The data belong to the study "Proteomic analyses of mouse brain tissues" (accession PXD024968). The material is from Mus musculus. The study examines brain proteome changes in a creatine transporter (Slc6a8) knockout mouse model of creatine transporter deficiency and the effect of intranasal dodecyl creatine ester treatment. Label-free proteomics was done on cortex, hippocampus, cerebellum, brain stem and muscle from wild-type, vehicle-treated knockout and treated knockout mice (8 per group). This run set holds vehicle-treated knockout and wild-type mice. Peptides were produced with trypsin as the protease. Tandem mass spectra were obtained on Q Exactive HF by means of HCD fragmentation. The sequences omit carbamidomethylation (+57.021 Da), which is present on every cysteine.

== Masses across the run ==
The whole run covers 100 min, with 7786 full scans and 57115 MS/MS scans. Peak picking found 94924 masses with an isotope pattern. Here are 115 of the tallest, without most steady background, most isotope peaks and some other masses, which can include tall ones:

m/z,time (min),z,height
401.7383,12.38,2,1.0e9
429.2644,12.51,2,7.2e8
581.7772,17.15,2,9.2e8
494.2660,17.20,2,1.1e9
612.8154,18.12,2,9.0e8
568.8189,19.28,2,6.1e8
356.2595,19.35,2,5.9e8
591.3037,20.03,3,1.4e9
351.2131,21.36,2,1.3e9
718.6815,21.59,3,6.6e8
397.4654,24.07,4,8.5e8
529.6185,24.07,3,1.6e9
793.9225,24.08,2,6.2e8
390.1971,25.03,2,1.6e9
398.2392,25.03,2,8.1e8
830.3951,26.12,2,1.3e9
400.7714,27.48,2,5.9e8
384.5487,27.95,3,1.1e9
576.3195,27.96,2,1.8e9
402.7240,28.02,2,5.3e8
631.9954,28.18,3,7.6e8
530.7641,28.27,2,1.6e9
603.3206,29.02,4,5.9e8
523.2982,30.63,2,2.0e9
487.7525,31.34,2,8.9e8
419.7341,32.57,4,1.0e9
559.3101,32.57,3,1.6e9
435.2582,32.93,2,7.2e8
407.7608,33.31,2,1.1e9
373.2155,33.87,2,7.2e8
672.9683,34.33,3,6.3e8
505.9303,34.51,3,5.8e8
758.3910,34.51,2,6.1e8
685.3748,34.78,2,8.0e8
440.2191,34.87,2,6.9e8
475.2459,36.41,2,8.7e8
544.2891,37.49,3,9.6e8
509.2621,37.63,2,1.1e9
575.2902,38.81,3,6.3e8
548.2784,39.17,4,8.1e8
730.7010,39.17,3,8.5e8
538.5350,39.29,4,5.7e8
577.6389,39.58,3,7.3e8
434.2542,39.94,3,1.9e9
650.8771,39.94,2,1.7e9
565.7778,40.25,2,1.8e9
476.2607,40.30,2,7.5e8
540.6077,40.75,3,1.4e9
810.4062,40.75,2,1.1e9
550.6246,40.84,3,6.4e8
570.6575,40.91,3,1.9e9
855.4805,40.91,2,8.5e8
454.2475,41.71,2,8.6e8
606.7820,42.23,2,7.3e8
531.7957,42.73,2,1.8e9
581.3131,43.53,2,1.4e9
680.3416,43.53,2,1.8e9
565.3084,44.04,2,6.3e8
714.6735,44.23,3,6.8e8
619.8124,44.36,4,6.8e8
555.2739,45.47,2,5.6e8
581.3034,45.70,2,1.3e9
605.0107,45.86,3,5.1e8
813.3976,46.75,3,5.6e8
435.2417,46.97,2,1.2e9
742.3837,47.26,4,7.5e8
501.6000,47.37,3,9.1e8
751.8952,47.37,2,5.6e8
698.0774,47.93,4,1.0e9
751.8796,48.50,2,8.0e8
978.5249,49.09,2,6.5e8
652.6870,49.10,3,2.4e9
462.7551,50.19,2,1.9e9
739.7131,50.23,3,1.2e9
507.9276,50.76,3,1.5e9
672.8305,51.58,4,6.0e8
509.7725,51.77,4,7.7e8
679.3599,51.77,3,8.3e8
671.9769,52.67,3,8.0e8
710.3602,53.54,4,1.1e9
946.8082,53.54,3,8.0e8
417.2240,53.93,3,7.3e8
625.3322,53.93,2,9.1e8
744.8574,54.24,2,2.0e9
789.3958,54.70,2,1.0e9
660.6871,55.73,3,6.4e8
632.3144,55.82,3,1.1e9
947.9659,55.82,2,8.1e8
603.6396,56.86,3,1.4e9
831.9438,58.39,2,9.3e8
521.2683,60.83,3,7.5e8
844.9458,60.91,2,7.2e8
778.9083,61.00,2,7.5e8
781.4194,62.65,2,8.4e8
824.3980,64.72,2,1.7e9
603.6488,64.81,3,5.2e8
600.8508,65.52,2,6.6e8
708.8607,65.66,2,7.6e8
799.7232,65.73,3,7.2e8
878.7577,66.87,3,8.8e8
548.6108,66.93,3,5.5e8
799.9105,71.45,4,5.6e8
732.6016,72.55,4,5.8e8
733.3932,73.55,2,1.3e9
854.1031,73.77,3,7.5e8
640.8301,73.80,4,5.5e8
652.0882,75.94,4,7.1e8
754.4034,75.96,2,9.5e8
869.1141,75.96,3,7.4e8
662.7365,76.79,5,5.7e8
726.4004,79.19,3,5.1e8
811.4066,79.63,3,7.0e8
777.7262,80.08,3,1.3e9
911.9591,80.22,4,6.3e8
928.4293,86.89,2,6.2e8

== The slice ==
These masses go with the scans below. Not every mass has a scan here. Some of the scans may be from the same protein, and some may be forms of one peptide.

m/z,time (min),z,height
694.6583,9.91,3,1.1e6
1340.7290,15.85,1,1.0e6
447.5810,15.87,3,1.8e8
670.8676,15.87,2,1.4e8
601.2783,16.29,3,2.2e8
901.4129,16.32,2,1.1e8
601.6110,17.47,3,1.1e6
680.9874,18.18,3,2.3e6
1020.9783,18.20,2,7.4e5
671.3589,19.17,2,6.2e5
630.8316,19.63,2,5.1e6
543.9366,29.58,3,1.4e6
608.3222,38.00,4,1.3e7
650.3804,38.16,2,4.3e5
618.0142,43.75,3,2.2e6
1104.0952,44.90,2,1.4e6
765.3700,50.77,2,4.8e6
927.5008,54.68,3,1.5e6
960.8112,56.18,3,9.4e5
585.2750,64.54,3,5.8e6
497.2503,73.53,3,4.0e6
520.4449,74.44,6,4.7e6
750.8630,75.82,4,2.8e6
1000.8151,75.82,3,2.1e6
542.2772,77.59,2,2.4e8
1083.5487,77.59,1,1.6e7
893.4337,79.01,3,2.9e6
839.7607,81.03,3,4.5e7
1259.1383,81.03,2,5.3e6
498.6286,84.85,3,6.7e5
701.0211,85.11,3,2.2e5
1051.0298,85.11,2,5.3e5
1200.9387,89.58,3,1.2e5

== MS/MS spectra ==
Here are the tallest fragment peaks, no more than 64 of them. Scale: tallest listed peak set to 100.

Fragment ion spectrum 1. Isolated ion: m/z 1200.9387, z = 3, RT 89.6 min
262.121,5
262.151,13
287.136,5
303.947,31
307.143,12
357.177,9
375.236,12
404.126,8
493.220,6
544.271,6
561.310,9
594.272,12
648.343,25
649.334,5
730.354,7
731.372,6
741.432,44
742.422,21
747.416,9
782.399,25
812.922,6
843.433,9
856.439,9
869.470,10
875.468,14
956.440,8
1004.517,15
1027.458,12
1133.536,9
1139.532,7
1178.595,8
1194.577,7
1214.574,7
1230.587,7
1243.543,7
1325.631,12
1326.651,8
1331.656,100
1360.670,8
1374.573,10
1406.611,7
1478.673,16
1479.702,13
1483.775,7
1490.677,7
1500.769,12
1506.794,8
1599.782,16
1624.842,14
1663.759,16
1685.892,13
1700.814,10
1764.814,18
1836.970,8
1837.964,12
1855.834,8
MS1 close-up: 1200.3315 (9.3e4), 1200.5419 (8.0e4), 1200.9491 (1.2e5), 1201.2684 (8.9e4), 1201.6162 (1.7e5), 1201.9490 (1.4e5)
Best match: AKGGEEPLPEGLFWLLVTGQM[Oxidation]PTEEQVSWLSR
ID confidence: confident
Close rivals: n/a
From: Citrate synthase, mitochondrial (Cs, Q9CZU6)
Annotated peaks: {"1331.66": "y11", "648.34": "y5", "782.40": "b8", "1764.81": "y15", "1663.76": "y14", "1478.67": "y12", "1004.52": "y8", "1624.84": "b15", "875.47": "y7", "262.15": "y2", "1837.96": "b17 M+1", "375.24": "y3", "1700.81": "y15-CH4SO", "869.47": "b16²⁺", "561.31": "y4", "1133.54": "y9", "747.42": "y6", "357.18": "EQV internal", "1178.60": "b12", "1836.97": "b17", "730.35": "PEGLFW internal", "544.27": "PEGLF internal", "812.92": "b15²⁺"}

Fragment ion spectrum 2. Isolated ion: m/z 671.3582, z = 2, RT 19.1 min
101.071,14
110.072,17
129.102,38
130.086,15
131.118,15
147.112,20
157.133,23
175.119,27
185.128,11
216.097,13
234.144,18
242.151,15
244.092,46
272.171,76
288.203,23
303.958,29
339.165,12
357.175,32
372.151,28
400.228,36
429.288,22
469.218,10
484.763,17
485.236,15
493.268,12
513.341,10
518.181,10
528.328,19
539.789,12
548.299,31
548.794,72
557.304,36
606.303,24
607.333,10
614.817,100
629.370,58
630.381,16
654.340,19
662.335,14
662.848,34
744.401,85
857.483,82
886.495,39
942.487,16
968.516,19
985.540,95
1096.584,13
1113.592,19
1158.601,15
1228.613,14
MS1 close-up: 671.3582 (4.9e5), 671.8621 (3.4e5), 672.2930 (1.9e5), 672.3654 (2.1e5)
Best match: IN[Deamidated]QQLDTKQPR
ID confidence: confident
Close rivals: n/a
From: Myosin-4 (Myh4, Q5SX39) (or a close relative)
Annotated peaks: {"614.82": "y10²⁺", "985.54": "y8", "744.40": "y6", "857.48": "y7", "272.17": "y2", "548.79": "y9-NH3²⁺", "629.37": "y5", "244.09": "N[Deamidated]Q internal", "557.30": "y9²⁺", "400.23": "y3", "662.85": "p-NH3²⁺", "357.18": "b3", "548.30": "y9-H2O²⁺", "372.15": "N[Deamidated]QQ internal", "175.12": "y1", "606.30": "y10-NH3²⁺", "528.33": "y4", "1113.59": "y9", "968.52": "y8-NH3", "484.76": "y8-NH3²⁺", "942.49": "b8", "485.24": "b4", "242.15": "QL internal", "101.07": "imm(Q)", "1228.61": "y10", "1096.58": "y9-NH3", "216.10": "N[Deamidated]Q-CO internal", "493.27": "y8²⁺", "339.17": "b3-H2O"}

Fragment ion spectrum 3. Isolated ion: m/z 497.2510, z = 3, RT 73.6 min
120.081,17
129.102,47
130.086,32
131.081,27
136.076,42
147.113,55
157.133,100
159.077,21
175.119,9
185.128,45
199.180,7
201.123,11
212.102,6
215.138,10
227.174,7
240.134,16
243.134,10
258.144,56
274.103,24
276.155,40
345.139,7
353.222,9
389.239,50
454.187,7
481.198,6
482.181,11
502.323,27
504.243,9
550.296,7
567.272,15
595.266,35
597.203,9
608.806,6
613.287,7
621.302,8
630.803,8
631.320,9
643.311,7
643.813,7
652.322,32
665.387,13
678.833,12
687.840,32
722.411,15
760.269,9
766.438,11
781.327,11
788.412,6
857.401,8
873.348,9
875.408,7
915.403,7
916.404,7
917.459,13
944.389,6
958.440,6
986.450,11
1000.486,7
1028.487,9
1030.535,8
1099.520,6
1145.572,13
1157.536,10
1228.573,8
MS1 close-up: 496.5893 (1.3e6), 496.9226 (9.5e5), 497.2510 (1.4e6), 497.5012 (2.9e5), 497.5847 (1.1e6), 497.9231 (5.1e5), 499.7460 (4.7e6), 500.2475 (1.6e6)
Best match: LASADIETYLLEK with an aluminium ion in place of three protons (+23.958 Da); the site is not settled
ID confidence: fairly confident
Close rivals: n/a
From: Myosin-4 (Myh4, Q5SX39) (or a close relative)
Annotated peaks: {"157.13": "a2", "258.14": "y2-H2O", "147.11": "y1", "389.24": "y3", "129.10": "y1-H2O", "185.13": "b2", "136.08": "imm(Y)", "276.16": "y2", "595.27": "b6", "130.09": "y1-NH3", "502.32": "y4", "131.08": "AS-CO internal", "159.08": "AS internal", "567.27": "a6", "665.39": "y5", "482.18": "b5", "766.44": "y6", "243.13": "IE internal", "215.14": "IE-CO internal", "199.18": "LL-CO internal", "454.19": "a5", "227.17": "LL internal"}

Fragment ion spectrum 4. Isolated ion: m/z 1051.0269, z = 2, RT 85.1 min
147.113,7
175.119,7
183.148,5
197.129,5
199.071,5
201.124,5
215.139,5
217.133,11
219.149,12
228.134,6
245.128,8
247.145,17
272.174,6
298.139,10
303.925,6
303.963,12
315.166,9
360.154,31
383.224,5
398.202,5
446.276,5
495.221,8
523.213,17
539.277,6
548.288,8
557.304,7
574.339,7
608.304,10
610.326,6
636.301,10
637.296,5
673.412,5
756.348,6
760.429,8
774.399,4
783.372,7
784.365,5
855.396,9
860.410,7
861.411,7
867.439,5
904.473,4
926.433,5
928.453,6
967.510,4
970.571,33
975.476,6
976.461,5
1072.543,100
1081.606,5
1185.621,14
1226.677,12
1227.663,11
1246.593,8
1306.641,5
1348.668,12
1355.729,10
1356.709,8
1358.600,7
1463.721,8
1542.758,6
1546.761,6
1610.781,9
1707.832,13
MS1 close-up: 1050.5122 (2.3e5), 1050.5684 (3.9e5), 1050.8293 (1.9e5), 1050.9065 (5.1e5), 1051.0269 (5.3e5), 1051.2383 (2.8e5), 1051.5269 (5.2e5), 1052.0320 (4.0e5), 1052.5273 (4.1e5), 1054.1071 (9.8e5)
Best match: FVFPFDYLPAEQVCAVAK
ID confidence: confident
Close rivals: n/a
From: Dysferlin (Dysf, Q9ESD7)
Annotated peaks: {"1072.54": "y10", "360.15": "PFD internal", "247.15": "b2", "523.21": "PFDY internal", "1185.62": "y11", "1707.83": "y15", "219.15": "a2", "1348.67": "y12", "636.30": "PFDYL internal", "298.14": "PAE internal", "1610.78": "y14", "1463.72": "y13", "548.29": "y5", "147.11": "y1", "975.48": "y9", "201.12": "y2-NH3", "904.47": "y8"}
Probably mixed in: LNSLTVVAGEPAELQASIEGAQPISVQWLK, charge 3, m/z 1050.24; its peaks: b2 228.13, b3 315.17, y3 446.28, y6 760.43, y8 970.57, y12 1355.73

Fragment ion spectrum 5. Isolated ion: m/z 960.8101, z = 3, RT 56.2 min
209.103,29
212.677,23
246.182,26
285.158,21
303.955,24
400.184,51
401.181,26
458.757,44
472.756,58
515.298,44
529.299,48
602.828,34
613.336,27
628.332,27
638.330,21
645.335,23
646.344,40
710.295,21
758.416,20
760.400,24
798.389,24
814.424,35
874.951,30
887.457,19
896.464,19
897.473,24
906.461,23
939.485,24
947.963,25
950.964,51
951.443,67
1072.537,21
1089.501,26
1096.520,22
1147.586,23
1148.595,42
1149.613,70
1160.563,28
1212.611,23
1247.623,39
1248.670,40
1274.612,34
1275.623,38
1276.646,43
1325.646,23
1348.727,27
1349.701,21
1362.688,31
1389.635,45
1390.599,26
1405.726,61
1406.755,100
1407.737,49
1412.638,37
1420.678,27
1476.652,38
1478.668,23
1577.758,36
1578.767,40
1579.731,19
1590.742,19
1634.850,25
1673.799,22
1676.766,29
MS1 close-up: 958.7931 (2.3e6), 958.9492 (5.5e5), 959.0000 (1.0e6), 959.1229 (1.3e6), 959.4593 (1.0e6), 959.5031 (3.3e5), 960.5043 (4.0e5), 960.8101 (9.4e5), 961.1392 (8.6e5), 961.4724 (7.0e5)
Best match: KRQEAPPHIFSISDNAYQFM[Oxidation]LTDR
ID confidence: fairly confident
Close rivals: n/a
From: Myosin-4 (Myh4, Q5SX39) (or a close relative)
Annotated peaks: {"472.76": "b8²⁺", "529.30": "b9²⁺", "1389.64": "y11", "646.34": "b11²⁺", "1476.65": "y12", "1412.64": "y12-CH4SO", "602.83": "b10²⁺", "1676.77": "y14", "1160.56": "y9", "613.34": "b5", "1089.50": "y8", "798.39": "y6", "887.46": "b16-H2O²⁺", "896.46": "b16²⁺"}

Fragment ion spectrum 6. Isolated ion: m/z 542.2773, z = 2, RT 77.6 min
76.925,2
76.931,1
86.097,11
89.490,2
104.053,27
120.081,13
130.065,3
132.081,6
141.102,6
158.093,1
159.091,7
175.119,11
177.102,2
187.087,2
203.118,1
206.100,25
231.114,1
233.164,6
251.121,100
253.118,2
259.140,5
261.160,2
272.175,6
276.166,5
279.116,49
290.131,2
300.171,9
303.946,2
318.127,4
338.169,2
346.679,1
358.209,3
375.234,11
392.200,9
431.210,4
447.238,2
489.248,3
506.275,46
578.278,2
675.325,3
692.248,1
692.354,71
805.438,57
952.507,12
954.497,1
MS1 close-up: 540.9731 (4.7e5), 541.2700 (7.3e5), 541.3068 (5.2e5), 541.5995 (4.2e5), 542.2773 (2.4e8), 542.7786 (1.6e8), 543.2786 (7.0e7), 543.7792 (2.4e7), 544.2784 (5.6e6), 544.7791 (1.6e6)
Best match: MFLWMVTR
ID confidence: confident
Close rivals: n/a
From: Myosin-4 (Myh4, Q5SX39) (or a close relative)
Annotated peaks: {"251.12": "a2", "692.35": "y5", "805.44": "y6", "279.12": "b2", "506.28": "y4", "104.05": "imm(M)", "120.08": "imm(F)", "952.51": "y7", "375.23": "y3", "175.12": "y1", "86.10": "imm(L/I)", "392.20": "b3", "300.17": "LW internal", "159.09": "imm(W)", "272.18": "LW-CO internal", "233.16": "FL-CO internal", "276.17": "y2", "259.14": "y2-NH3", "318.13": "WM internal", "431.21": "LWM internal", "358.21": "y3-NH3", "489.25": "y4-NH3", "675.33": "y5-NH3", "338.17": "y5-NH3²⁺", "578.28": "b4", "290.13": "WM-CO internal", "447.24": "FLW internal", "261.16": "FL internal", "231.11": "MV internal", "346.68": "y5²⁺", "158.09": "y1-NH3"}

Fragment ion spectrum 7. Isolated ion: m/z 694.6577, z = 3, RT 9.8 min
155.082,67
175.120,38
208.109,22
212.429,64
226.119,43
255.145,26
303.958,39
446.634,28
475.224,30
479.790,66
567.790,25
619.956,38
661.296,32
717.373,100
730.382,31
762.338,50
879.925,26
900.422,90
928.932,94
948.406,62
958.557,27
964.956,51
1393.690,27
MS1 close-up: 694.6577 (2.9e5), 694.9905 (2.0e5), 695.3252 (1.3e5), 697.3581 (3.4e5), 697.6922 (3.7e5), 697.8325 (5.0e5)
Best match: GPAGP[Oxidation]QGPRGDKGETGEQGDR
ID confidence: doubtful
Close rivals: GPAGPQGP[Oxidation]RGDKGETGEQGDR, doubtful
The site of the modification is ambiguous.
From: Collagen alpha-1(I) chain (Col1a1, P11087), if the peptide is right
Annotated peaks, taking the likeliest candidate: {"928.93": "y18²⁺", "900.42": "y17²⁺", "155.08": "b2", "948.41": "y9", "762.34": "y7", "226.12": "b3", "175.12": "y1", "661.30": "y6", "475.22": "y4", "567.79": "b12²⁺", "208.11": "b3-H2O"}

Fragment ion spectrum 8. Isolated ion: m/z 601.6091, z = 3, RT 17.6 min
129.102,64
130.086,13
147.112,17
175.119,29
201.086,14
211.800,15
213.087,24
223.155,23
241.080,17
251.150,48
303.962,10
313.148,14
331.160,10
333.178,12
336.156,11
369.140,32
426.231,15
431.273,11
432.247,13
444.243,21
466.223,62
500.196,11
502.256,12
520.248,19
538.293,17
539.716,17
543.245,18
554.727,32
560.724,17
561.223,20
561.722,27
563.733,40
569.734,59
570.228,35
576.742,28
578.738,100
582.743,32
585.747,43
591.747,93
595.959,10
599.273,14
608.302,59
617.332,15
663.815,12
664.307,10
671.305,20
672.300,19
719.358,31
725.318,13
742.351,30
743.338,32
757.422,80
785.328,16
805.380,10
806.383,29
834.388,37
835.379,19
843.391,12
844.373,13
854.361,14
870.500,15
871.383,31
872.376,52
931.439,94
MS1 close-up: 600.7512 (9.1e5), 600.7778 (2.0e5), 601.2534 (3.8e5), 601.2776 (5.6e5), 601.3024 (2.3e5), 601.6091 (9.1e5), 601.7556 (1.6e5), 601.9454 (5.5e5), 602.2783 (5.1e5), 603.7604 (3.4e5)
Best match: QREEQ[Deamidated]AEPDGTEVADK
ID confidence: tentative
Close rivals: QREEQAEPDGTEVADK with an M+1 precursor, doubtful; Q[Deamidated]REEQAEPDGTEVADK, doubtful
From: Myosin-4 (Myh4, Q5SX39) (or a close relative)
Annotated peaks, taking the likeliest candidate: {"931.44": "y9", "129.10": "y1-H2O", "466.22": "y9²⁺", "872.38": "b7", "834.39": "y8", "743.34": "b6", "719.36": "y7", "672.30": "b5", "147.11": "y1", "854.36": "b7-H2O", "599.27": "PDGTEV internal", "130.09": "y1-NH3", "432.25": "y4", "725.32": "b6-H2O", "333.18": "y3", "500.20": "PDGTE internal"}

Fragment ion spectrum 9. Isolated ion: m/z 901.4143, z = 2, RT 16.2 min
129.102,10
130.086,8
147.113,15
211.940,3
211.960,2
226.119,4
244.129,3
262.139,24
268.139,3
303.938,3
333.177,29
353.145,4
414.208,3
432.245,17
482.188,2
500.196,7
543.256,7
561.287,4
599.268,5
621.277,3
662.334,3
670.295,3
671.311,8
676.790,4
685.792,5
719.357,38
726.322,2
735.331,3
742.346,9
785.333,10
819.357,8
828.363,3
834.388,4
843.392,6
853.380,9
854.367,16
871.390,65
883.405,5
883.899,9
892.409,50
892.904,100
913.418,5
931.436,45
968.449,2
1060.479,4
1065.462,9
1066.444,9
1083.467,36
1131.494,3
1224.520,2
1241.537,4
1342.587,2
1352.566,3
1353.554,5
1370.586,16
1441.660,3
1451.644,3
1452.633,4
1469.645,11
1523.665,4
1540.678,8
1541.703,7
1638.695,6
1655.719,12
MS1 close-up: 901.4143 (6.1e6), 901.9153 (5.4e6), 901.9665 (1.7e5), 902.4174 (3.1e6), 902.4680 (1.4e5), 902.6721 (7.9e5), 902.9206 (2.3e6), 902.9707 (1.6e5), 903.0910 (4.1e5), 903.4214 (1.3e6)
Best match: QREEQAEPDGTEVADK
ID confidence: confident
Close rivals: n/a
From: Myosin-4 (Myh4, Q5SX39) (or a close relative)
Annotated peaks: {"892.90": "p-NH3²⁺", "871.39": "b7", "892.41": "p-H2O²⁺", "931.44": "y9", "719.36": "y7", "1083.47": "b9", "333.18": "y3", "262.14": "y2", "432.25": "y4", "854.37": "b7-NH3", "1370.59": "b12", "147.11": "y1", "1655.72": "b15", "1469.65": "b13", "129.10": "y1-H2O", "853.38": "b7-H2O", "1066.44": "b9-NH3", "742.35": "b6", "1065.46": "b9-H2O", "130.09": "y1-NH3", "819.36": "b15-H2O²⁺", "671.31": "b5", "1540.68": "b14", "543.26": "b4", "500.20": "PDGTE internal", "843.39": "a7", "1638.70": "b15-NH3", "913.42": "y9-H2O", "599.27": "PDGTEV internal", "685.79": "b12²⁺", "1353.55": "b12-NH3", "561.29": "y5", "676.79": "b12-H2O²⁺", "834.39": "y8", "1060.48": "y10", "1241.54": "b11", "1452.63": "b13-NH3", "1523.67": "b14-NH3", "1441.66": "a13", "828.36": "b15²⁺", "1352.57": "b12-H2O", "621.28": "b11²⁺", "414.21": "b3", "244.13": "y2-H2O", "268.14": "b2-NH3", "1451.64": "b13-H2O", "662.33": "y6", "735.33": "b13²⁺", "726.32": "b13-H2O²⁺", "1224.52": "b11-NH3", "968.45": "b8", "1342.59": "a12"}

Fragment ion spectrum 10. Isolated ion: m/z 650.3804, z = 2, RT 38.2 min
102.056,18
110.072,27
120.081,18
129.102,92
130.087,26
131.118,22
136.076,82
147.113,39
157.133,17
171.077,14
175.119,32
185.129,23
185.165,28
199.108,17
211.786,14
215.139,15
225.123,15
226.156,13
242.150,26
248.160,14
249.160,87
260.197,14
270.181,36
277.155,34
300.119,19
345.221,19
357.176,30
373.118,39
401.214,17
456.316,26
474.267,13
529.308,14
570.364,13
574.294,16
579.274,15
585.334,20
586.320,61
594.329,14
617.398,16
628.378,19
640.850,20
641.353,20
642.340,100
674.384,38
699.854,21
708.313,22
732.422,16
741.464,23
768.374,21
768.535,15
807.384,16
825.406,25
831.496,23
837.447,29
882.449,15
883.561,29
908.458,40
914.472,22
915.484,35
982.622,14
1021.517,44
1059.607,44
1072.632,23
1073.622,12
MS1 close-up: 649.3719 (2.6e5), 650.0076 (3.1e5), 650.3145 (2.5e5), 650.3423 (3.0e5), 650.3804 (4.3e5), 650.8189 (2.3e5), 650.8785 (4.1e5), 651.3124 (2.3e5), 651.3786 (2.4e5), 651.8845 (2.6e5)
Best match: TSEVDLAKPLVK
ID confidence: fairly confident
Close rivals: n/a
From: Programmed cell death 6-interacting protein (Pdcd6ip, Q9WU78)
Annotated peaks: {"129.10": "y1-H2O", "147.11": "y1", "883.56": "y8", "130.09": "y1-NH3", "456.32": "y4", "300.12": "b3-H2O", "102.06": "imm(E)", "768.54": "y7", "982.62": "y9", "171.08": "b2-H2O"}
Probably mixed in: YILTVENSSGSK, charge 2, m/z 649.34; its peaks: b2 277.16, y6 579.27, y7 708.31, y8 807.38, y10 1021.52

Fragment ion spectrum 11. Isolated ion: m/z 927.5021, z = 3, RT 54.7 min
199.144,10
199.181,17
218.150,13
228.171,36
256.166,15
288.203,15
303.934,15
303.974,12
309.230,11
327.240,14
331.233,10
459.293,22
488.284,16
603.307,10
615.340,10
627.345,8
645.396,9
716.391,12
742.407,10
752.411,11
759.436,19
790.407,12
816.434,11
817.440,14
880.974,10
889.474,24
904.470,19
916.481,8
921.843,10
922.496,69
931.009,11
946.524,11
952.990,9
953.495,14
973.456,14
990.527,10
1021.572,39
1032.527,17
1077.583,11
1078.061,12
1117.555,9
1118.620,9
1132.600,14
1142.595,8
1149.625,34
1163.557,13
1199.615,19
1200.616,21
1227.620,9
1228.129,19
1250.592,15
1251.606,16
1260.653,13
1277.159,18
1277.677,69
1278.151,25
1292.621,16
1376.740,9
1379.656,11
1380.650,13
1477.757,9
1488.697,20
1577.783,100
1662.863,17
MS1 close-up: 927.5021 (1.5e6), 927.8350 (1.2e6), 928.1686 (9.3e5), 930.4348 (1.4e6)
Best match: VKVGNEYVTKGQTVQQVYNSVGALAK
ID confidence: confident
Close rivals: n/a
From: Myosin-4 (Myh4, Q5SX39) (or a close relative)
Annotated peaks: {"922.50": "y9", "1277.68": "y12", "1021.57": "y10", "228.17": "b2", "1149.63": "y11", "889.47": "b8", "459.29": "y5", "1228.13": "y23²⁺ M+1", "759.44": "y8", "1277.16": "y24²⁺", "1662.86": "y16", "256.17": "ALA internal", "1132.60": "y11-NH3", "327.24": "b3", "1260.65": "y12-NH3", "218.15": "y2", "790.41": "b7", "946.52": "y18²⁺", "752.41": "b14²⁺", "816.43": "b15²⁺", "1077.58": "y20²⁺", "309.23": "b3-H2O", "990.53": "b9", "742.41": "y8-NH3", "331.23": "y3", "1118.62": "b10", "645.40": "y7", "1376.74": "y13", "1227.62": "y23²⁺", "627.35": "b6"}

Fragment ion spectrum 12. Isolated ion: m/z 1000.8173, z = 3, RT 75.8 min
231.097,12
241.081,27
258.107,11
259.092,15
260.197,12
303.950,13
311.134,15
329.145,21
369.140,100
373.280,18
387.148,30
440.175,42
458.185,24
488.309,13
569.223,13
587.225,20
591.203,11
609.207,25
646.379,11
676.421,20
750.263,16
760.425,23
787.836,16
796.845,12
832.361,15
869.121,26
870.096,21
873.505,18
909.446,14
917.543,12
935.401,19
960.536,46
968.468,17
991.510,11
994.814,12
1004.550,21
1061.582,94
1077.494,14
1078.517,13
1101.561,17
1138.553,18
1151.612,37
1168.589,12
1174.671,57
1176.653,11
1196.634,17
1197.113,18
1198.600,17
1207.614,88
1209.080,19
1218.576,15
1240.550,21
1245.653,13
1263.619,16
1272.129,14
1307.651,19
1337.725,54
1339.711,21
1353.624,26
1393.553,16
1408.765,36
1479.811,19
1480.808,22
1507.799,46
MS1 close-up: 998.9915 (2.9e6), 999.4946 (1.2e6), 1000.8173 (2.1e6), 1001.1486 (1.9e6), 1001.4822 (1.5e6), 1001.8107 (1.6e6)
Best match: EEQAEPDGTEVADKAAYLTSLNSADLLK with a sodium ion in place of a proton (+21.982 Da) (unlocalised)
ID confidence: fairly confident
Close rivals: n/a
From: Myosin-4 (Myh4, Q5SX39)
Annotated peaks: {"369.14": "b3-H2O", "1061.58": "y10", "1207.61": "y23²⁺", "1174.67": "y11", "1337.73": "y12", "960.54": "y9", "440.18": "b4-H2O", "1408.77": "y13", "387.15": "b3", "241.08": "b2-H2O", "458.19": "b4", "760.43": "y7", "1480.81": "y14 M+1", "329.15": "EQA internal", "587.23": "b5", "1307.65": "y25²⁺", "1479.81": "y14", "873.51": "y8", "373.28": "y3", "1198.60": "y23-H2O²⁺", "1101.56": "y21²⁺", "1393.55": "b13", "787.84": "b15-H2O²⁺", "1263.62": "y24-NH3²⁺", "832.36": "b16²⁺", "259.09": "b2", "311.13": "EQA-H2O internal", "1272.13": "y24²⁺", "569.22": "b5-H2O", "488.31": "y4", "231.10": "a2", "994.81": "p-H2O³⁺", "796.85": "b15²⁺", "260.20": "y2", "646.38": "y6", "258.11": "EQ internal"}

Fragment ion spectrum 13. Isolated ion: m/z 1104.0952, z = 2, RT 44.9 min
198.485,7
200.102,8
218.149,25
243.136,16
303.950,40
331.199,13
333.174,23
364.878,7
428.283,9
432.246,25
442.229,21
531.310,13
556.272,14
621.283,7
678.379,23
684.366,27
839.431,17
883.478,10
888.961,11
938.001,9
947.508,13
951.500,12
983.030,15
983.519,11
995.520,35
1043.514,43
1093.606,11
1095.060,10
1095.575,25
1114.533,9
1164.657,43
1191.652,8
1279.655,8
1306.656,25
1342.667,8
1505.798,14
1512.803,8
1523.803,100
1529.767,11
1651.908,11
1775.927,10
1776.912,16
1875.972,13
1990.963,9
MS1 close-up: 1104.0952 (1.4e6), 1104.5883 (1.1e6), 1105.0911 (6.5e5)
Best match: IEAQNKPFDAK[Methyl]SSVFVVDAK
ID confidence: fairly confident
Close rivals: n/a
From: Myosin-4 (Myh4, Q5SX39) (or a close relative)
Annotated peaks: {"1523.80": "y14", "1164.66": "y11", "1043.51": "b9", "995.52": "b18²⁺", "684.37": "b6", "1095.58": "p-NH3²⁺", "218.15": "y2", "432.25": "y4", "678.38": "y6", "333.17": "y3", "442.23": "b4", "243.14": "b2", "983.03": "y18²⁺", "556.27": "b5", "1505.80": "y14-H2O", "947.51": "y17²⁺", "1875.97": "y17-H2O", "531.31": "y5", "951.50": "y9", "1651.91": "y15", "1093.61": "y10", "1529.77": "b14", "1775.93": "b16", "883.48": "y16²⁺", "938.00": "b17²⁺", "1114.53": "b10", "200.10": "AQ internal"}

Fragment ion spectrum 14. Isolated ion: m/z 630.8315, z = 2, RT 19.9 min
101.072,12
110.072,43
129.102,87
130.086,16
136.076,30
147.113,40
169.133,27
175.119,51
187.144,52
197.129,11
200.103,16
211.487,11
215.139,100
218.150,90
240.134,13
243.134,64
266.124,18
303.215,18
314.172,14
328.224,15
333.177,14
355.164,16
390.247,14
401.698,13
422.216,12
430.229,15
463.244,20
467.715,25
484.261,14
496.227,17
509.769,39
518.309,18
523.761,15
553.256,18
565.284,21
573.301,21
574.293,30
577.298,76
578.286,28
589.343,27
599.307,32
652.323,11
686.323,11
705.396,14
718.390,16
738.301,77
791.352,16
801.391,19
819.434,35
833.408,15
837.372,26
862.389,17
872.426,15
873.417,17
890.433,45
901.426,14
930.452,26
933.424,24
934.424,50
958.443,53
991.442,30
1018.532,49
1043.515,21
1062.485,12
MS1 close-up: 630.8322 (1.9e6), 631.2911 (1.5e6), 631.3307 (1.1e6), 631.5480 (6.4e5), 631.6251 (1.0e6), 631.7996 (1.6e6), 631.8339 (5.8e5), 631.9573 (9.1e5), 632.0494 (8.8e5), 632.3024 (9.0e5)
Compared with scan 13, the neutral mass is about 946.53 Da lighter. Shared peaks include scan 13's b2, b9, y2 and y3. Moved by the same mass, divided by the ion's charge: scan 13's y15 to 705.40 (y6 here), y18²⁺ to 509.77 (y9²⁺ here).
Best match: IEAQNKPFDAK
ID confidence: confident
Close rivals: n/a
From: Myosin-4 (Myh4, Q5SX39) (or a close relative)
Annotated peaks: {"215.14": "a2", "218.15": "y2", "129.10": "y1-H2O", "577.30": "y5", "243.13": "b2", "1018.53": "y9", "147.11": "y1", "509.77": "y9²⁺", "819.43": "y7", "574.29": "y10²⁺", "1043.52": "b9", "565.28": "y10-H2O²⁺", "130.09": "y1-NH3", "333.18": "y3", "314.17": "b3", "705.40": "y6", "101.07": "imm(Q)"}

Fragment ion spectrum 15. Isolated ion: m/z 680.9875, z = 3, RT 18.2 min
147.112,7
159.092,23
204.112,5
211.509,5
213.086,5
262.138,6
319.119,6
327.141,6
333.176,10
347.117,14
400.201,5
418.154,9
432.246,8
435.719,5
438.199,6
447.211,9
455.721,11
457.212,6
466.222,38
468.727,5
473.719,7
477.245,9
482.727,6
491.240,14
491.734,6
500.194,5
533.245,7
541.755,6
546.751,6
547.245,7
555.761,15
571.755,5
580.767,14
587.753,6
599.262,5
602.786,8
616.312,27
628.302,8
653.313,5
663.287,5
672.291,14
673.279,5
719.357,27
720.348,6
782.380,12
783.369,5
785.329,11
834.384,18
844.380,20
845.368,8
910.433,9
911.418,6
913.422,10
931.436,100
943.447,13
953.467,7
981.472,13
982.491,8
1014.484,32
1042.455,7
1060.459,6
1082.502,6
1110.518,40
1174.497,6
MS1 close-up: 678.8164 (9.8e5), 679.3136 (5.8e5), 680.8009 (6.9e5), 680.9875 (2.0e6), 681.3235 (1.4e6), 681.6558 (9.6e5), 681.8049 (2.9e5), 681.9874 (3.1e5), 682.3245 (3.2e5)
Against scan 9, the neutral mass is about 239.13 Da heavier. The peaks in common include that scan's y1, y2, y3, y4, y7, y8 and y9. Moved by the same mass: scan 9's b4 to 782.38 (b6 here), b5 to 910.43 (b7 here), b6 to 981.47 (b8 here), b7 to 1110.52 (b9 here).
Best match: [Gln->pyro-Glu]-QKQREEQAEPDGTEVADK
ID confidence: confident
Close rivals: n/a
From: Myosin-4 (Myh4, Q5SX39) (or a close relative)
Annotated peaks: {"931.44": "y9", "1110.52": "b9", "466.22": "y9²⁺", "719.36": "y7", "834.38": "y8", "555.76": "b9²⁺", "491.24": "b8²⁺", "981.47": "b8", "782.38": "b6", "455.72": "b7²⁺", "333.18": "y3", "913.42": "y9-H2O", "447.21": "b7-NH3²⁺", "910.43": "b7", "432.25": "y4", "1042.46": "y10-H2O", "147.11": "y1", "547.25": "b9-NH3²⁺", "457.21": "y9-H2O²⁺", "482.73": "b8-NH3²⁺", "262.14": "y2", "546.75": "b9-H2O²⁺", "213.09": "PD internal", "500.19": "PDGTE internal", "599.26": "PDGTEV internal"}
Probably mixed in: WCAVSEHENTK, charge 2, m/z 680.80; its peaks: b2 347.12, b3 418.15, y5 628.30, y7 844.38, y8 943.45, y9 1014.48

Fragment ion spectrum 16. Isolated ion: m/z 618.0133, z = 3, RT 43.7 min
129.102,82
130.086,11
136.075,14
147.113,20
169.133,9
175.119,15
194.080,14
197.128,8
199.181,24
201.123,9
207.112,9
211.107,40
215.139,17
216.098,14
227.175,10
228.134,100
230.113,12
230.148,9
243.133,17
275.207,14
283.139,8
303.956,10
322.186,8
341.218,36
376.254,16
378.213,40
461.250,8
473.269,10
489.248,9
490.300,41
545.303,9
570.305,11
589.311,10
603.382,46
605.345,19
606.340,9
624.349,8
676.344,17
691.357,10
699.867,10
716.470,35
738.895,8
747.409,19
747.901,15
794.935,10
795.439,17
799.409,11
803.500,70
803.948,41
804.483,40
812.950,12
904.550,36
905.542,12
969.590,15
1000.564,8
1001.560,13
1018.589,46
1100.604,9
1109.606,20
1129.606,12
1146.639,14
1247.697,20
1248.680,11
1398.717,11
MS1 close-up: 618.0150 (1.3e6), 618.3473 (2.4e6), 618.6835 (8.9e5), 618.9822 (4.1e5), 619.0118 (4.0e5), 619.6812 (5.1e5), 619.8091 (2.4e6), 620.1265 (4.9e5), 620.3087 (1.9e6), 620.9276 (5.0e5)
Best match: VQLLHS[Formyl]QNTSLINTKK
ID confidence: fairly confident
Close rivals: n/a
From: a variant or close relative of Myosin-4 (Myh4, Q5SX39)
Annotated peaks: {"228.13": "b2", "129.10": "y1-H2O", "803.50": "y7", "603.38": "y5", "1018.59": "y9", "803.95": "y14-H2O²⁺", "490.30": "y4", "211.11": "b2-NH3", "904.55": "y8", "341.22": "b3", "716.47": "y6", "199.18": "LL-CO internal", "147.11": "y1", "747.41": "y13-H2O²⁺", "376.25": "y3", "747.90": "y13-NH3²⁺", "1146.64": "y10", "216.10": "NT internal", "275.21": "y2", "1001.56": "y9-NH3", "812.95": "y14²⁺", "1129.61": "y10-NH3", "1398.72": "y12", "130.09": "y1-NH3", "699.87": "y12²⁺", "227.18": "LL internal", "473.27": "y4-NH3", "691.36": "y12-NH3²⁺", "230.15": "TK internal", "201.12": "SL internal", "1000.56": "y9-H2O", "738.90": "b13²⁺"}

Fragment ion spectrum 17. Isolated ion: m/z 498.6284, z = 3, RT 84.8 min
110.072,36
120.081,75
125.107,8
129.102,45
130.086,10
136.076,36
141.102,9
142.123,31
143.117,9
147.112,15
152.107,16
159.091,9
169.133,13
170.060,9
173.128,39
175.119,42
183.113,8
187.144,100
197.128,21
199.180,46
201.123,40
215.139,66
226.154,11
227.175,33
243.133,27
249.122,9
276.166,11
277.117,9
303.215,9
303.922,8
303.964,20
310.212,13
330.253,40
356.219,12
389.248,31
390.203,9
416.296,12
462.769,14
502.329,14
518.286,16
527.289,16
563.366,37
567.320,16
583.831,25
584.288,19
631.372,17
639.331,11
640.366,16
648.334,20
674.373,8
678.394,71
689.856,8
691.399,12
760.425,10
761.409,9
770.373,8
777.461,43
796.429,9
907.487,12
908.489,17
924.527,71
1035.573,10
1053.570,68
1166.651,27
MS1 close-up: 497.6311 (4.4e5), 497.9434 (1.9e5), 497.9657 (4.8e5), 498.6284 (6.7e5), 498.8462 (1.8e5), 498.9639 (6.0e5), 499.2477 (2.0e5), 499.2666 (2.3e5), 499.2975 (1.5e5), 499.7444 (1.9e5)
Best match: LTLLEFVDFLRK
ID confidence: confident
Close rivals: n/a
From: 1-phosphatidylinositol 4,5-bisphosphate phosphodiesterase delta-4 (Plcd4, Q8K3R3)
Annotated peaks: {"187.14": "a2", "120.08": "imm(F)", "924.53": "y7", "678.39": "y5", "1053.57": "y8", "215.14": "b2", "199.18": "LL-CO internal", "129.10": "y1-H2O", "777.46": "y6", "563.37": "y4", "227.18": "LL internal", "1166.65": "y9", "243.13": "LE internal", "583.83": "y9²⁺", "197.13": "b2-H2O", "631.37": "y10-H2O²⁺", "518.29": "y8-H2O²⁺", "527.29": "y8²⁺", "640.37": "y10²⁺", "147.11": "y1", "462.77": "y7²⁺", "310.21": "b3-H2O", "356.22": "LLE internal", "416.30": "y3", "130.09": "y1-NH3", "277.12": "EF internal", "390.20": "LEF internal", "249.12": "EF-CO internal", "303.22": "y2"}

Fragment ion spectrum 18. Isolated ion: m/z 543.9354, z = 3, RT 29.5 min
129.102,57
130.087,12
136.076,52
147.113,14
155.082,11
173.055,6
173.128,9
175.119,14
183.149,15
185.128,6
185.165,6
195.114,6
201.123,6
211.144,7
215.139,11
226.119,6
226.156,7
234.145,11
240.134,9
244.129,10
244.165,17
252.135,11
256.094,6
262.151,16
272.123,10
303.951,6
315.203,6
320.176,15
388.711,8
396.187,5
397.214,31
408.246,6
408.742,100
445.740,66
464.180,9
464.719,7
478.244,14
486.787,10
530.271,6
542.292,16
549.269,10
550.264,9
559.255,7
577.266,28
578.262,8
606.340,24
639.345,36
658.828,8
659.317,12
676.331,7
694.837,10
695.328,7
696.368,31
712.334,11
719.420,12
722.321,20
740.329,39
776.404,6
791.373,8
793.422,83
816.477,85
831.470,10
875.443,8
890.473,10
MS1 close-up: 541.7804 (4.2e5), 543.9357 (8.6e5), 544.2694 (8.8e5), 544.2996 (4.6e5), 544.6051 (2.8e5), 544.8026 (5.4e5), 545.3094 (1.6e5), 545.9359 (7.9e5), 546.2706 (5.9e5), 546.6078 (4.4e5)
Best match: GPPGPYGNPGPPGPP[Oxidation]GAK
ID confidence: doubtful
Close rivals: GPPGPYGNPPGPGPP[Oxidation]GAK, doubtful
The peaks leave doubt about the order of one residue pair.
From: Collagen alpha-1(XXVII) chain (Col27a1, Q5QNQ9), if the peptide is right
Annotated peaks, taking the likeliest candidate: {"793.42": "y9", "445.74": "y10²⁺", "129.10": "y1-H2O", "136.08": "imm(Y)", "639.35": "y7", "397.21": "y9²⁺", "722.32": "b8-H2O", "542.29": "y6", "320.18": "y7²⁺", "147.11": "y1", "130.09": "y1-NH3", "155.08": "b2", "252.14": "b3", "890.47": "y10", "201.12": "y2-NH3"}

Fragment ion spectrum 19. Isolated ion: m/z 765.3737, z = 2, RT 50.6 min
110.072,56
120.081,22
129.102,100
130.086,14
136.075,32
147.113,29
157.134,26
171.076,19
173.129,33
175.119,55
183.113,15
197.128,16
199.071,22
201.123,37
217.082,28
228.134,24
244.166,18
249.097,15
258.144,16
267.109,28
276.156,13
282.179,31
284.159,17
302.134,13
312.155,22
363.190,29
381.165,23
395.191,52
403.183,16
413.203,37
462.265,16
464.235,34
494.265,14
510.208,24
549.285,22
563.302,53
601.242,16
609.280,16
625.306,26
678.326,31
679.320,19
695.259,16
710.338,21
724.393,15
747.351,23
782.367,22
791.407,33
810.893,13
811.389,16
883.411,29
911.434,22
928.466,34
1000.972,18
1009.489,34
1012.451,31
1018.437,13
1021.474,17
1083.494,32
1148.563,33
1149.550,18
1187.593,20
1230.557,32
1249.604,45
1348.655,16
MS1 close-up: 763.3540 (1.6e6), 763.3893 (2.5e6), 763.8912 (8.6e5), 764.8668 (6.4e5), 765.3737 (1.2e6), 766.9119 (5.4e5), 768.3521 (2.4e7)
Best match: LSVFAETYENQTK
ID confidence: fairly confident
Close rivals: n/a
From: Dysferlin (Dysf, Q9ESD7)
Annotated peaks: {"129.10": "y1-H2O", "201.12": "b2", "173.13": "a2", "1230.56": "y10", "136.08": "imm(Y)", "1083.49": "y9", "282.18": "b3-H2O", "1012.45": "y8", "883.41": "y7", "147.11": "y1", "120.08": "imm(F)", "782.37": "y6", "911.43": "b8", "183.11": "b2-H2O", "130.09": "y1-NH3", "302.13": "AET internal"}

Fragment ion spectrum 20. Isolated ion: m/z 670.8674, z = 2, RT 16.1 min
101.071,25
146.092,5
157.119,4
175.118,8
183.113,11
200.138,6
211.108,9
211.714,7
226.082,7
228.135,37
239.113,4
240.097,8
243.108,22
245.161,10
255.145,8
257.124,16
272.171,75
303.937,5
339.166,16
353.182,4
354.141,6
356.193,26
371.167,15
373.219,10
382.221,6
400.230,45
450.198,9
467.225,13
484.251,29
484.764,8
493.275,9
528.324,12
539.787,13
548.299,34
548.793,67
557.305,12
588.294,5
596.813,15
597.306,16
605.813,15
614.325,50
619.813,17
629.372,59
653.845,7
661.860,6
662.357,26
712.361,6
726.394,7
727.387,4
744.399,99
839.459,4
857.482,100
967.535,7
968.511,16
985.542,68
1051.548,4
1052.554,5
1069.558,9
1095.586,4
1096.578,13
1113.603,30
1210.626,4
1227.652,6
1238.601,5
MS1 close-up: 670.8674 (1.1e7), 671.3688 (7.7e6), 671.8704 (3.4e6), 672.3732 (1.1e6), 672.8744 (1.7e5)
Relative to scan 2, this peptide measures about 0.98 Da lighter. The peaks in common include scan 2's y4, y5, y6, y7, y8, y8²⁺, y9 and y9²⁺. Shifted by that mass, divided by the ion's charge: that scan's b3 to 356.19, b4 to 484.25, y10 to 1227.65, y10²⁺ to 614.33.
Best match: INQQLDTKQPR
ID confidence: confident
Close rivals: n/a
From: Myosin-4 (Myh4, Q5SX39) (or a close relative)
Annotated peaks: {"857.48": "y7", "744.40": "y6", "272.17": "y2", "985.54": "y8", "548.79": "y9-NH3²⁺", "629.37": "y5", "614.33": "y10²⁺", "400.23": "y3", "228.14": "b2", "548.30": "y9-H2O²⁺", "1113.60": "y9", "484.25": "b4", "662.36": "p-NH3²⁺", "356.19": "b3", "101.07": "imm(Q)", "243.11": "NQ internal", "257.12": "QQ internal", "339.17": "b3-NH3", "968.51": "y8-NH3", "605.81": "y10-NH3²⁺", "371.17": "NQQ internal", "1096.58": "y9-NH3", "467.23": "b4-NH3", "528.32": "y4", "557.31": "y9²⁺", "1069.56": "b9", "493.28": "y8²⁺", "211.11": "b2-NH3", "255.15": "y2-NH3", "484.76": "y8-NH3²⁺", "175.12": "y1", "967.54": "y8-H2O", "726.39": "y6-H2O", "200.14": "a2", "712.36": "b6", "382.22": "y3-H2O", "661.86": "p-H2O²⁺", "1227.65": "y10", "1052.55": "b9-H2O M+1", "1051.55": "b9-H2O", "1095.59": "y9-H2O", "1210.63": "y10-NH3"}

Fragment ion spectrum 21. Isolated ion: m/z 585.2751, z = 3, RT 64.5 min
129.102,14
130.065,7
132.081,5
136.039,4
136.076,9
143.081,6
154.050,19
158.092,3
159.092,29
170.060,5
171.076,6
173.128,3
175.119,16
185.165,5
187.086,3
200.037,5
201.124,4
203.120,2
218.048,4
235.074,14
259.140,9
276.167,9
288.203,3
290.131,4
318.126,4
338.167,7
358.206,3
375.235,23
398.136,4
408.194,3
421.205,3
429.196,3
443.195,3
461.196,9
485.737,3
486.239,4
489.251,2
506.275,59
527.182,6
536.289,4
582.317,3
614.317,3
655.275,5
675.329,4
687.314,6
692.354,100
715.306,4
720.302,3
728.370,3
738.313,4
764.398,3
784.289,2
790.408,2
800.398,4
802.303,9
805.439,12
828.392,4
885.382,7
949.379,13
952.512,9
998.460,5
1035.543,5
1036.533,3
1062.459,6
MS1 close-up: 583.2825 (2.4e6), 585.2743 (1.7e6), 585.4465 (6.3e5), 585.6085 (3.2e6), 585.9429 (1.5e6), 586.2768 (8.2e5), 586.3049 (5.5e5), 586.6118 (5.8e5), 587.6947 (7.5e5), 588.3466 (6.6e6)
Relative to scan 6, this peptide measures about 670.26 Da heavier. Shared peaks include scan 6's y1, y2, y3, y4, y5, y6 and y7. Moved by the same mass: scan 6's b2 to 949.38 (b7 here), b3 to 1062.46 (b8 here).
Best match: SM[Oxidation]YEKM[Oxidation]FLWMVTR
ID confidence: confident
Close rivals: n/a
From: Myosin-4 (Myh4, Q5SX39)
Annotated peaks: {"692.35": "y5", "506.28": "y4", "159.09": "imm(W)", "375.24": "y3", "175.12": "y1", "235.07": "b2", "949.38": "b7", "805.44": "y6", "802.30": "b6", "136.08": "imm(Y)", "276.17": "y2", "259.14": "y2-NH3", "952.51": "y7", "885.38": "b7-CH4SO", "338.17": "y5-NH3²⁺", "171.08": "b2-CH4SO", "527.18": "b4", "1062.46": "b8", "655.28": "b5", "1035.54": "y8-CH4SO", "998.46": "b8-CH4SO", "201.12": "VT internal", "398.14": "b3", "318.13": "WM internal", "675.33": "y5-NH3", "536.29": "KM[Oxidation]FL internal", "738.31": "b6-CH4SO", "290.13": "WM-CO internal", "358.21": "y3-NH3", "421.21": "YEK internal", "158.09": "y1-NH3", "408.19": "M[Oxidation]FL internal", "614.32": "y9²⁺", "173.13": "VT-CO internal", "489.25": "y4-NH3"}

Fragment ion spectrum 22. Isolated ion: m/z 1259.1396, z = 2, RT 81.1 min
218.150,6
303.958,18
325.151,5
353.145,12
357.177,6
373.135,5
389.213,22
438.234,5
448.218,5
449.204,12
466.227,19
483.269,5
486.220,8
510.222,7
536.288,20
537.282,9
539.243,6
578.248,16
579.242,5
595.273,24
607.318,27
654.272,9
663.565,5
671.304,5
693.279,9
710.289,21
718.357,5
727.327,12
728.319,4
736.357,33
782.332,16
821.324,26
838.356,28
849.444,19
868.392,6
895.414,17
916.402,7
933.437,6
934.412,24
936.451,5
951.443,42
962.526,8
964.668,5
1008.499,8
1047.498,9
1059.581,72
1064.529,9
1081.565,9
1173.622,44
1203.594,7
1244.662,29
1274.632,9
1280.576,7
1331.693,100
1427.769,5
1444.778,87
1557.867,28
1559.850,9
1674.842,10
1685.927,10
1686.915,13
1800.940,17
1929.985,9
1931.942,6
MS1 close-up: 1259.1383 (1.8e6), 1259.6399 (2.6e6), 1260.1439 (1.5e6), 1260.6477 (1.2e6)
Best match: M[Oxidation]QGTLEDQIIQANPLLEAFGNAK
ID confidence: fairly confident
Close rivals: n/a
From: a variant or close relative of Myosin-4 (Myh4, Q5SX39)
Annotated peaks: {"1059.58": "y10", "1173.62": "y11", "736.36": "y7", "1244.66": "y12", "607.32": "y6", "389.21": "y4", "849.44": "y8", "727.33": "b7-CH4SO", "486.22": "LEDQ internal", "962.53": "y9", "218.15": "y2", "357.18": "DQI internal", "373.14": "EDQ internal"}

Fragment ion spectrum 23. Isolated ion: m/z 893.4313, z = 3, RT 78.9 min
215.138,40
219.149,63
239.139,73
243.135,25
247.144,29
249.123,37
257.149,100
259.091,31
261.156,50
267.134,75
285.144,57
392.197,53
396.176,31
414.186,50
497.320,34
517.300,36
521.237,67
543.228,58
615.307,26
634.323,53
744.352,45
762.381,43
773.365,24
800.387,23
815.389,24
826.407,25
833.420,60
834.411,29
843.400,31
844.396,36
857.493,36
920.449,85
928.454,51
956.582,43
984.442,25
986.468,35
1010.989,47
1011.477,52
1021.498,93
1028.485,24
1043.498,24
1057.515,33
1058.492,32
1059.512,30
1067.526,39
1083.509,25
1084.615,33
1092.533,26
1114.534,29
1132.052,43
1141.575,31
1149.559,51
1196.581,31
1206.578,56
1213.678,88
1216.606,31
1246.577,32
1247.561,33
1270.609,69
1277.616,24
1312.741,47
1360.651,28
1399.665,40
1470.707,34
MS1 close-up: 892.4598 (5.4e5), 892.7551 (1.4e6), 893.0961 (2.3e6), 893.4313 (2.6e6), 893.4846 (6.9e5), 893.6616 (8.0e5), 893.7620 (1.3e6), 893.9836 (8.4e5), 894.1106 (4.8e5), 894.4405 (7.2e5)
Best match: E[Methyl]LEEISERLEEASGATSAQIEMNK
ID confidence: tentative
Close rivals: ELEEISER[Methyl]LEEASGATSAQIEMNK, doubtful; ELEEISERLE[Methyl]EASGATSAQIEMNK, doubtful; ELEEISERLEE[Methyl]ASGATSAQIEMNK, doubtful
The site of the modification is ambiguous.
From: a variant or close relative of Myosin-4 (Myh4, Q5SX39), if the peptide is right
Annotated peaks, taking the likeliest candidate: {"257.15": "b2", "1021.50": "y9", "920.45": "y8", "239.14": "b2-H2O", "521.24": "y4", "833.42": "y7", "634.32": "y5", "392.20": "y3", "1149.56": "y11", "261.16": "y2", "762.38": "y6", "844.40": "b7", "1092.53": "y10"}

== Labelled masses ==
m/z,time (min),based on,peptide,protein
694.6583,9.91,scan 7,GPAGP[Oxidation]QGPRGDKGETGEQGDR (only a guess),"Col1a1, if the peptide is right"
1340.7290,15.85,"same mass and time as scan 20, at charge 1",INQQLDTKQPR,Myh4 (or a close relative)
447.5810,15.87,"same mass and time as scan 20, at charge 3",INQQLDTKQPR,Myh4 (or a close relative)
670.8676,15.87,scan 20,INQQLDTKQPR,Myh4 (or a close relative)
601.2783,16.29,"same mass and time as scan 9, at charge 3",QREEQAEPDGTEVADK,Myh4 (or a close relative)
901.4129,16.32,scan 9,QREEQAEPDGTEVADK,Myh4 (or a close relative)
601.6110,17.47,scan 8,QREEQ[Deamidated]AEPDGTEVADK (modification uncertain),Myh4 (or a close relative)
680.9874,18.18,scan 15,[Gln->pyro-Glu]-QKQREEQAEPDGTEVADK,Myh4 (or a close relative)
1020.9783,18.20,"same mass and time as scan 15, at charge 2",[Gln->pyro-Glu]-QKQREEQAEPDGTEVADK,Myh4 (or a close relative)
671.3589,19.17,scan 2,IN[Deamidated]QQLDTKQPR,Myh4 (or a close relative)
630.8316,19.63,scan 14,IEAQNKPFDAK,Myh4 (or a close relative)
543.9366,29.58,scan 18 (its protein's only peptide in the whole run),GPPGPYGNPGPPGPP[Oxidation]GAK (only a guess),"Col27a1, if the peptide is right (rests on one peptide)"
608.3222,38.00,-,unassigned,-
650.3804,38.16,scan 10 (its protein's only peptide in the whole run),TSEVDLAKPLVK,Pdcd6ip (rests on one peptide)
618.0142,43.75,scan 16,VQLLHS[Formyl]QNTSLINTKK,a variant or close relative of Myh4
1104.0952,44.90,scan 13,IEAQNKPFDAK[Methyl]SSVFVVDAK,Myh4 (or a close relative)
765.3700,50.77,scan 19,LSVFAETYENQTK,Dysf
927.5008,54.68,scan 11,VKVGNEYVTKGQTVQQVYNSVGALAK,Myh4 (or a close relative)
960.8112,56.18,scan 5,KRQEAPPHIFSISDNAYQFM[Oxidation]LTDR,Myh4 (or a close relative)
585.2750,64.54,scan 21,SM[Oxidation]YEKM[Oxidation]FLWMVTR,Myh4
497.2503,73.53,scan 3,LASADIETYLLEK with an aluminium ion in place of three protons (+23.958 Da) (unlocalised),Myh4 (or a close relative)
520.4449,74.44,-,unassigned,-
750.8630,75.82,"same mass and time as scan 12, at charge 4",EEQAEPDGTEVADKAAYLTSLNSADLLK + a sodium ion in place of a proton (+21.982 Da) (site open),Myh4
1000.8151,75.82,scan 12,"EEQAEPDGTEVADKAAYLTSLNSADLLK and a sodium ion in place of a proton (+21.982 Da), position not fixed by the fragments",Myh4
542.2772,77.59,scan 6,MFLWMVTR,Myh4 (or a close relative)
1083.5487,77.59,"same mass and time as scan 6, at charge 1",MFLWMVTR,Myh4 (or a close relative)
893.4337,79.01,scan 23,E[Methyl]LEEISERLEEASGATSAQIEMNK (only a guess),"a variant or close relative of Myh4, if the peptide is right"
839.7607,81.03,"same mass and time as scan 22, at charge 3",M[Oxidation]QGTLEDQIIQANPLLEAFGNAK,a variant or close relative of Myh4
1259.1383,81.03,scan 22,M[Oxidation]QGTLEDQIIQANPLLEAFGNAK,a variant or close relative of Myh4
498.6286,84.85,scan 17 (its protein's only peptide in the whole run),LTLLEFVDFLRK,Plcd4 (rests on one peptide)
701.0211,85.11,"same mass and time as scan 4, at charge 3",FVFPFDYLPAEQVCAVAK,Dysf
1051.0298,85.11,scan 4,FVFPFDYLPAEQVCAVAK,Dysf
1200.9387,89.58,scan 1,AKGGEEPLPEGLFWLLVTGQM[Oxidation]PTEEQVSWLSR,Cs

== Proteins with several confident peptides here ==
- Scans 2, 3, 5, 6, 8, 9, 11, 12, 13, 14, 15, 16, 20, 21 and 22: 13 peptides of Myosin-4 (Myh4, Q5SX39) or of its close relatives. Scan 23 may belong here too.
- Scans 4 and 19: 2 peptides of Dysferlin (Dysf, Q9ESD7). These scans cover residues 885-897 and 1881-1898 of its 2090 residues.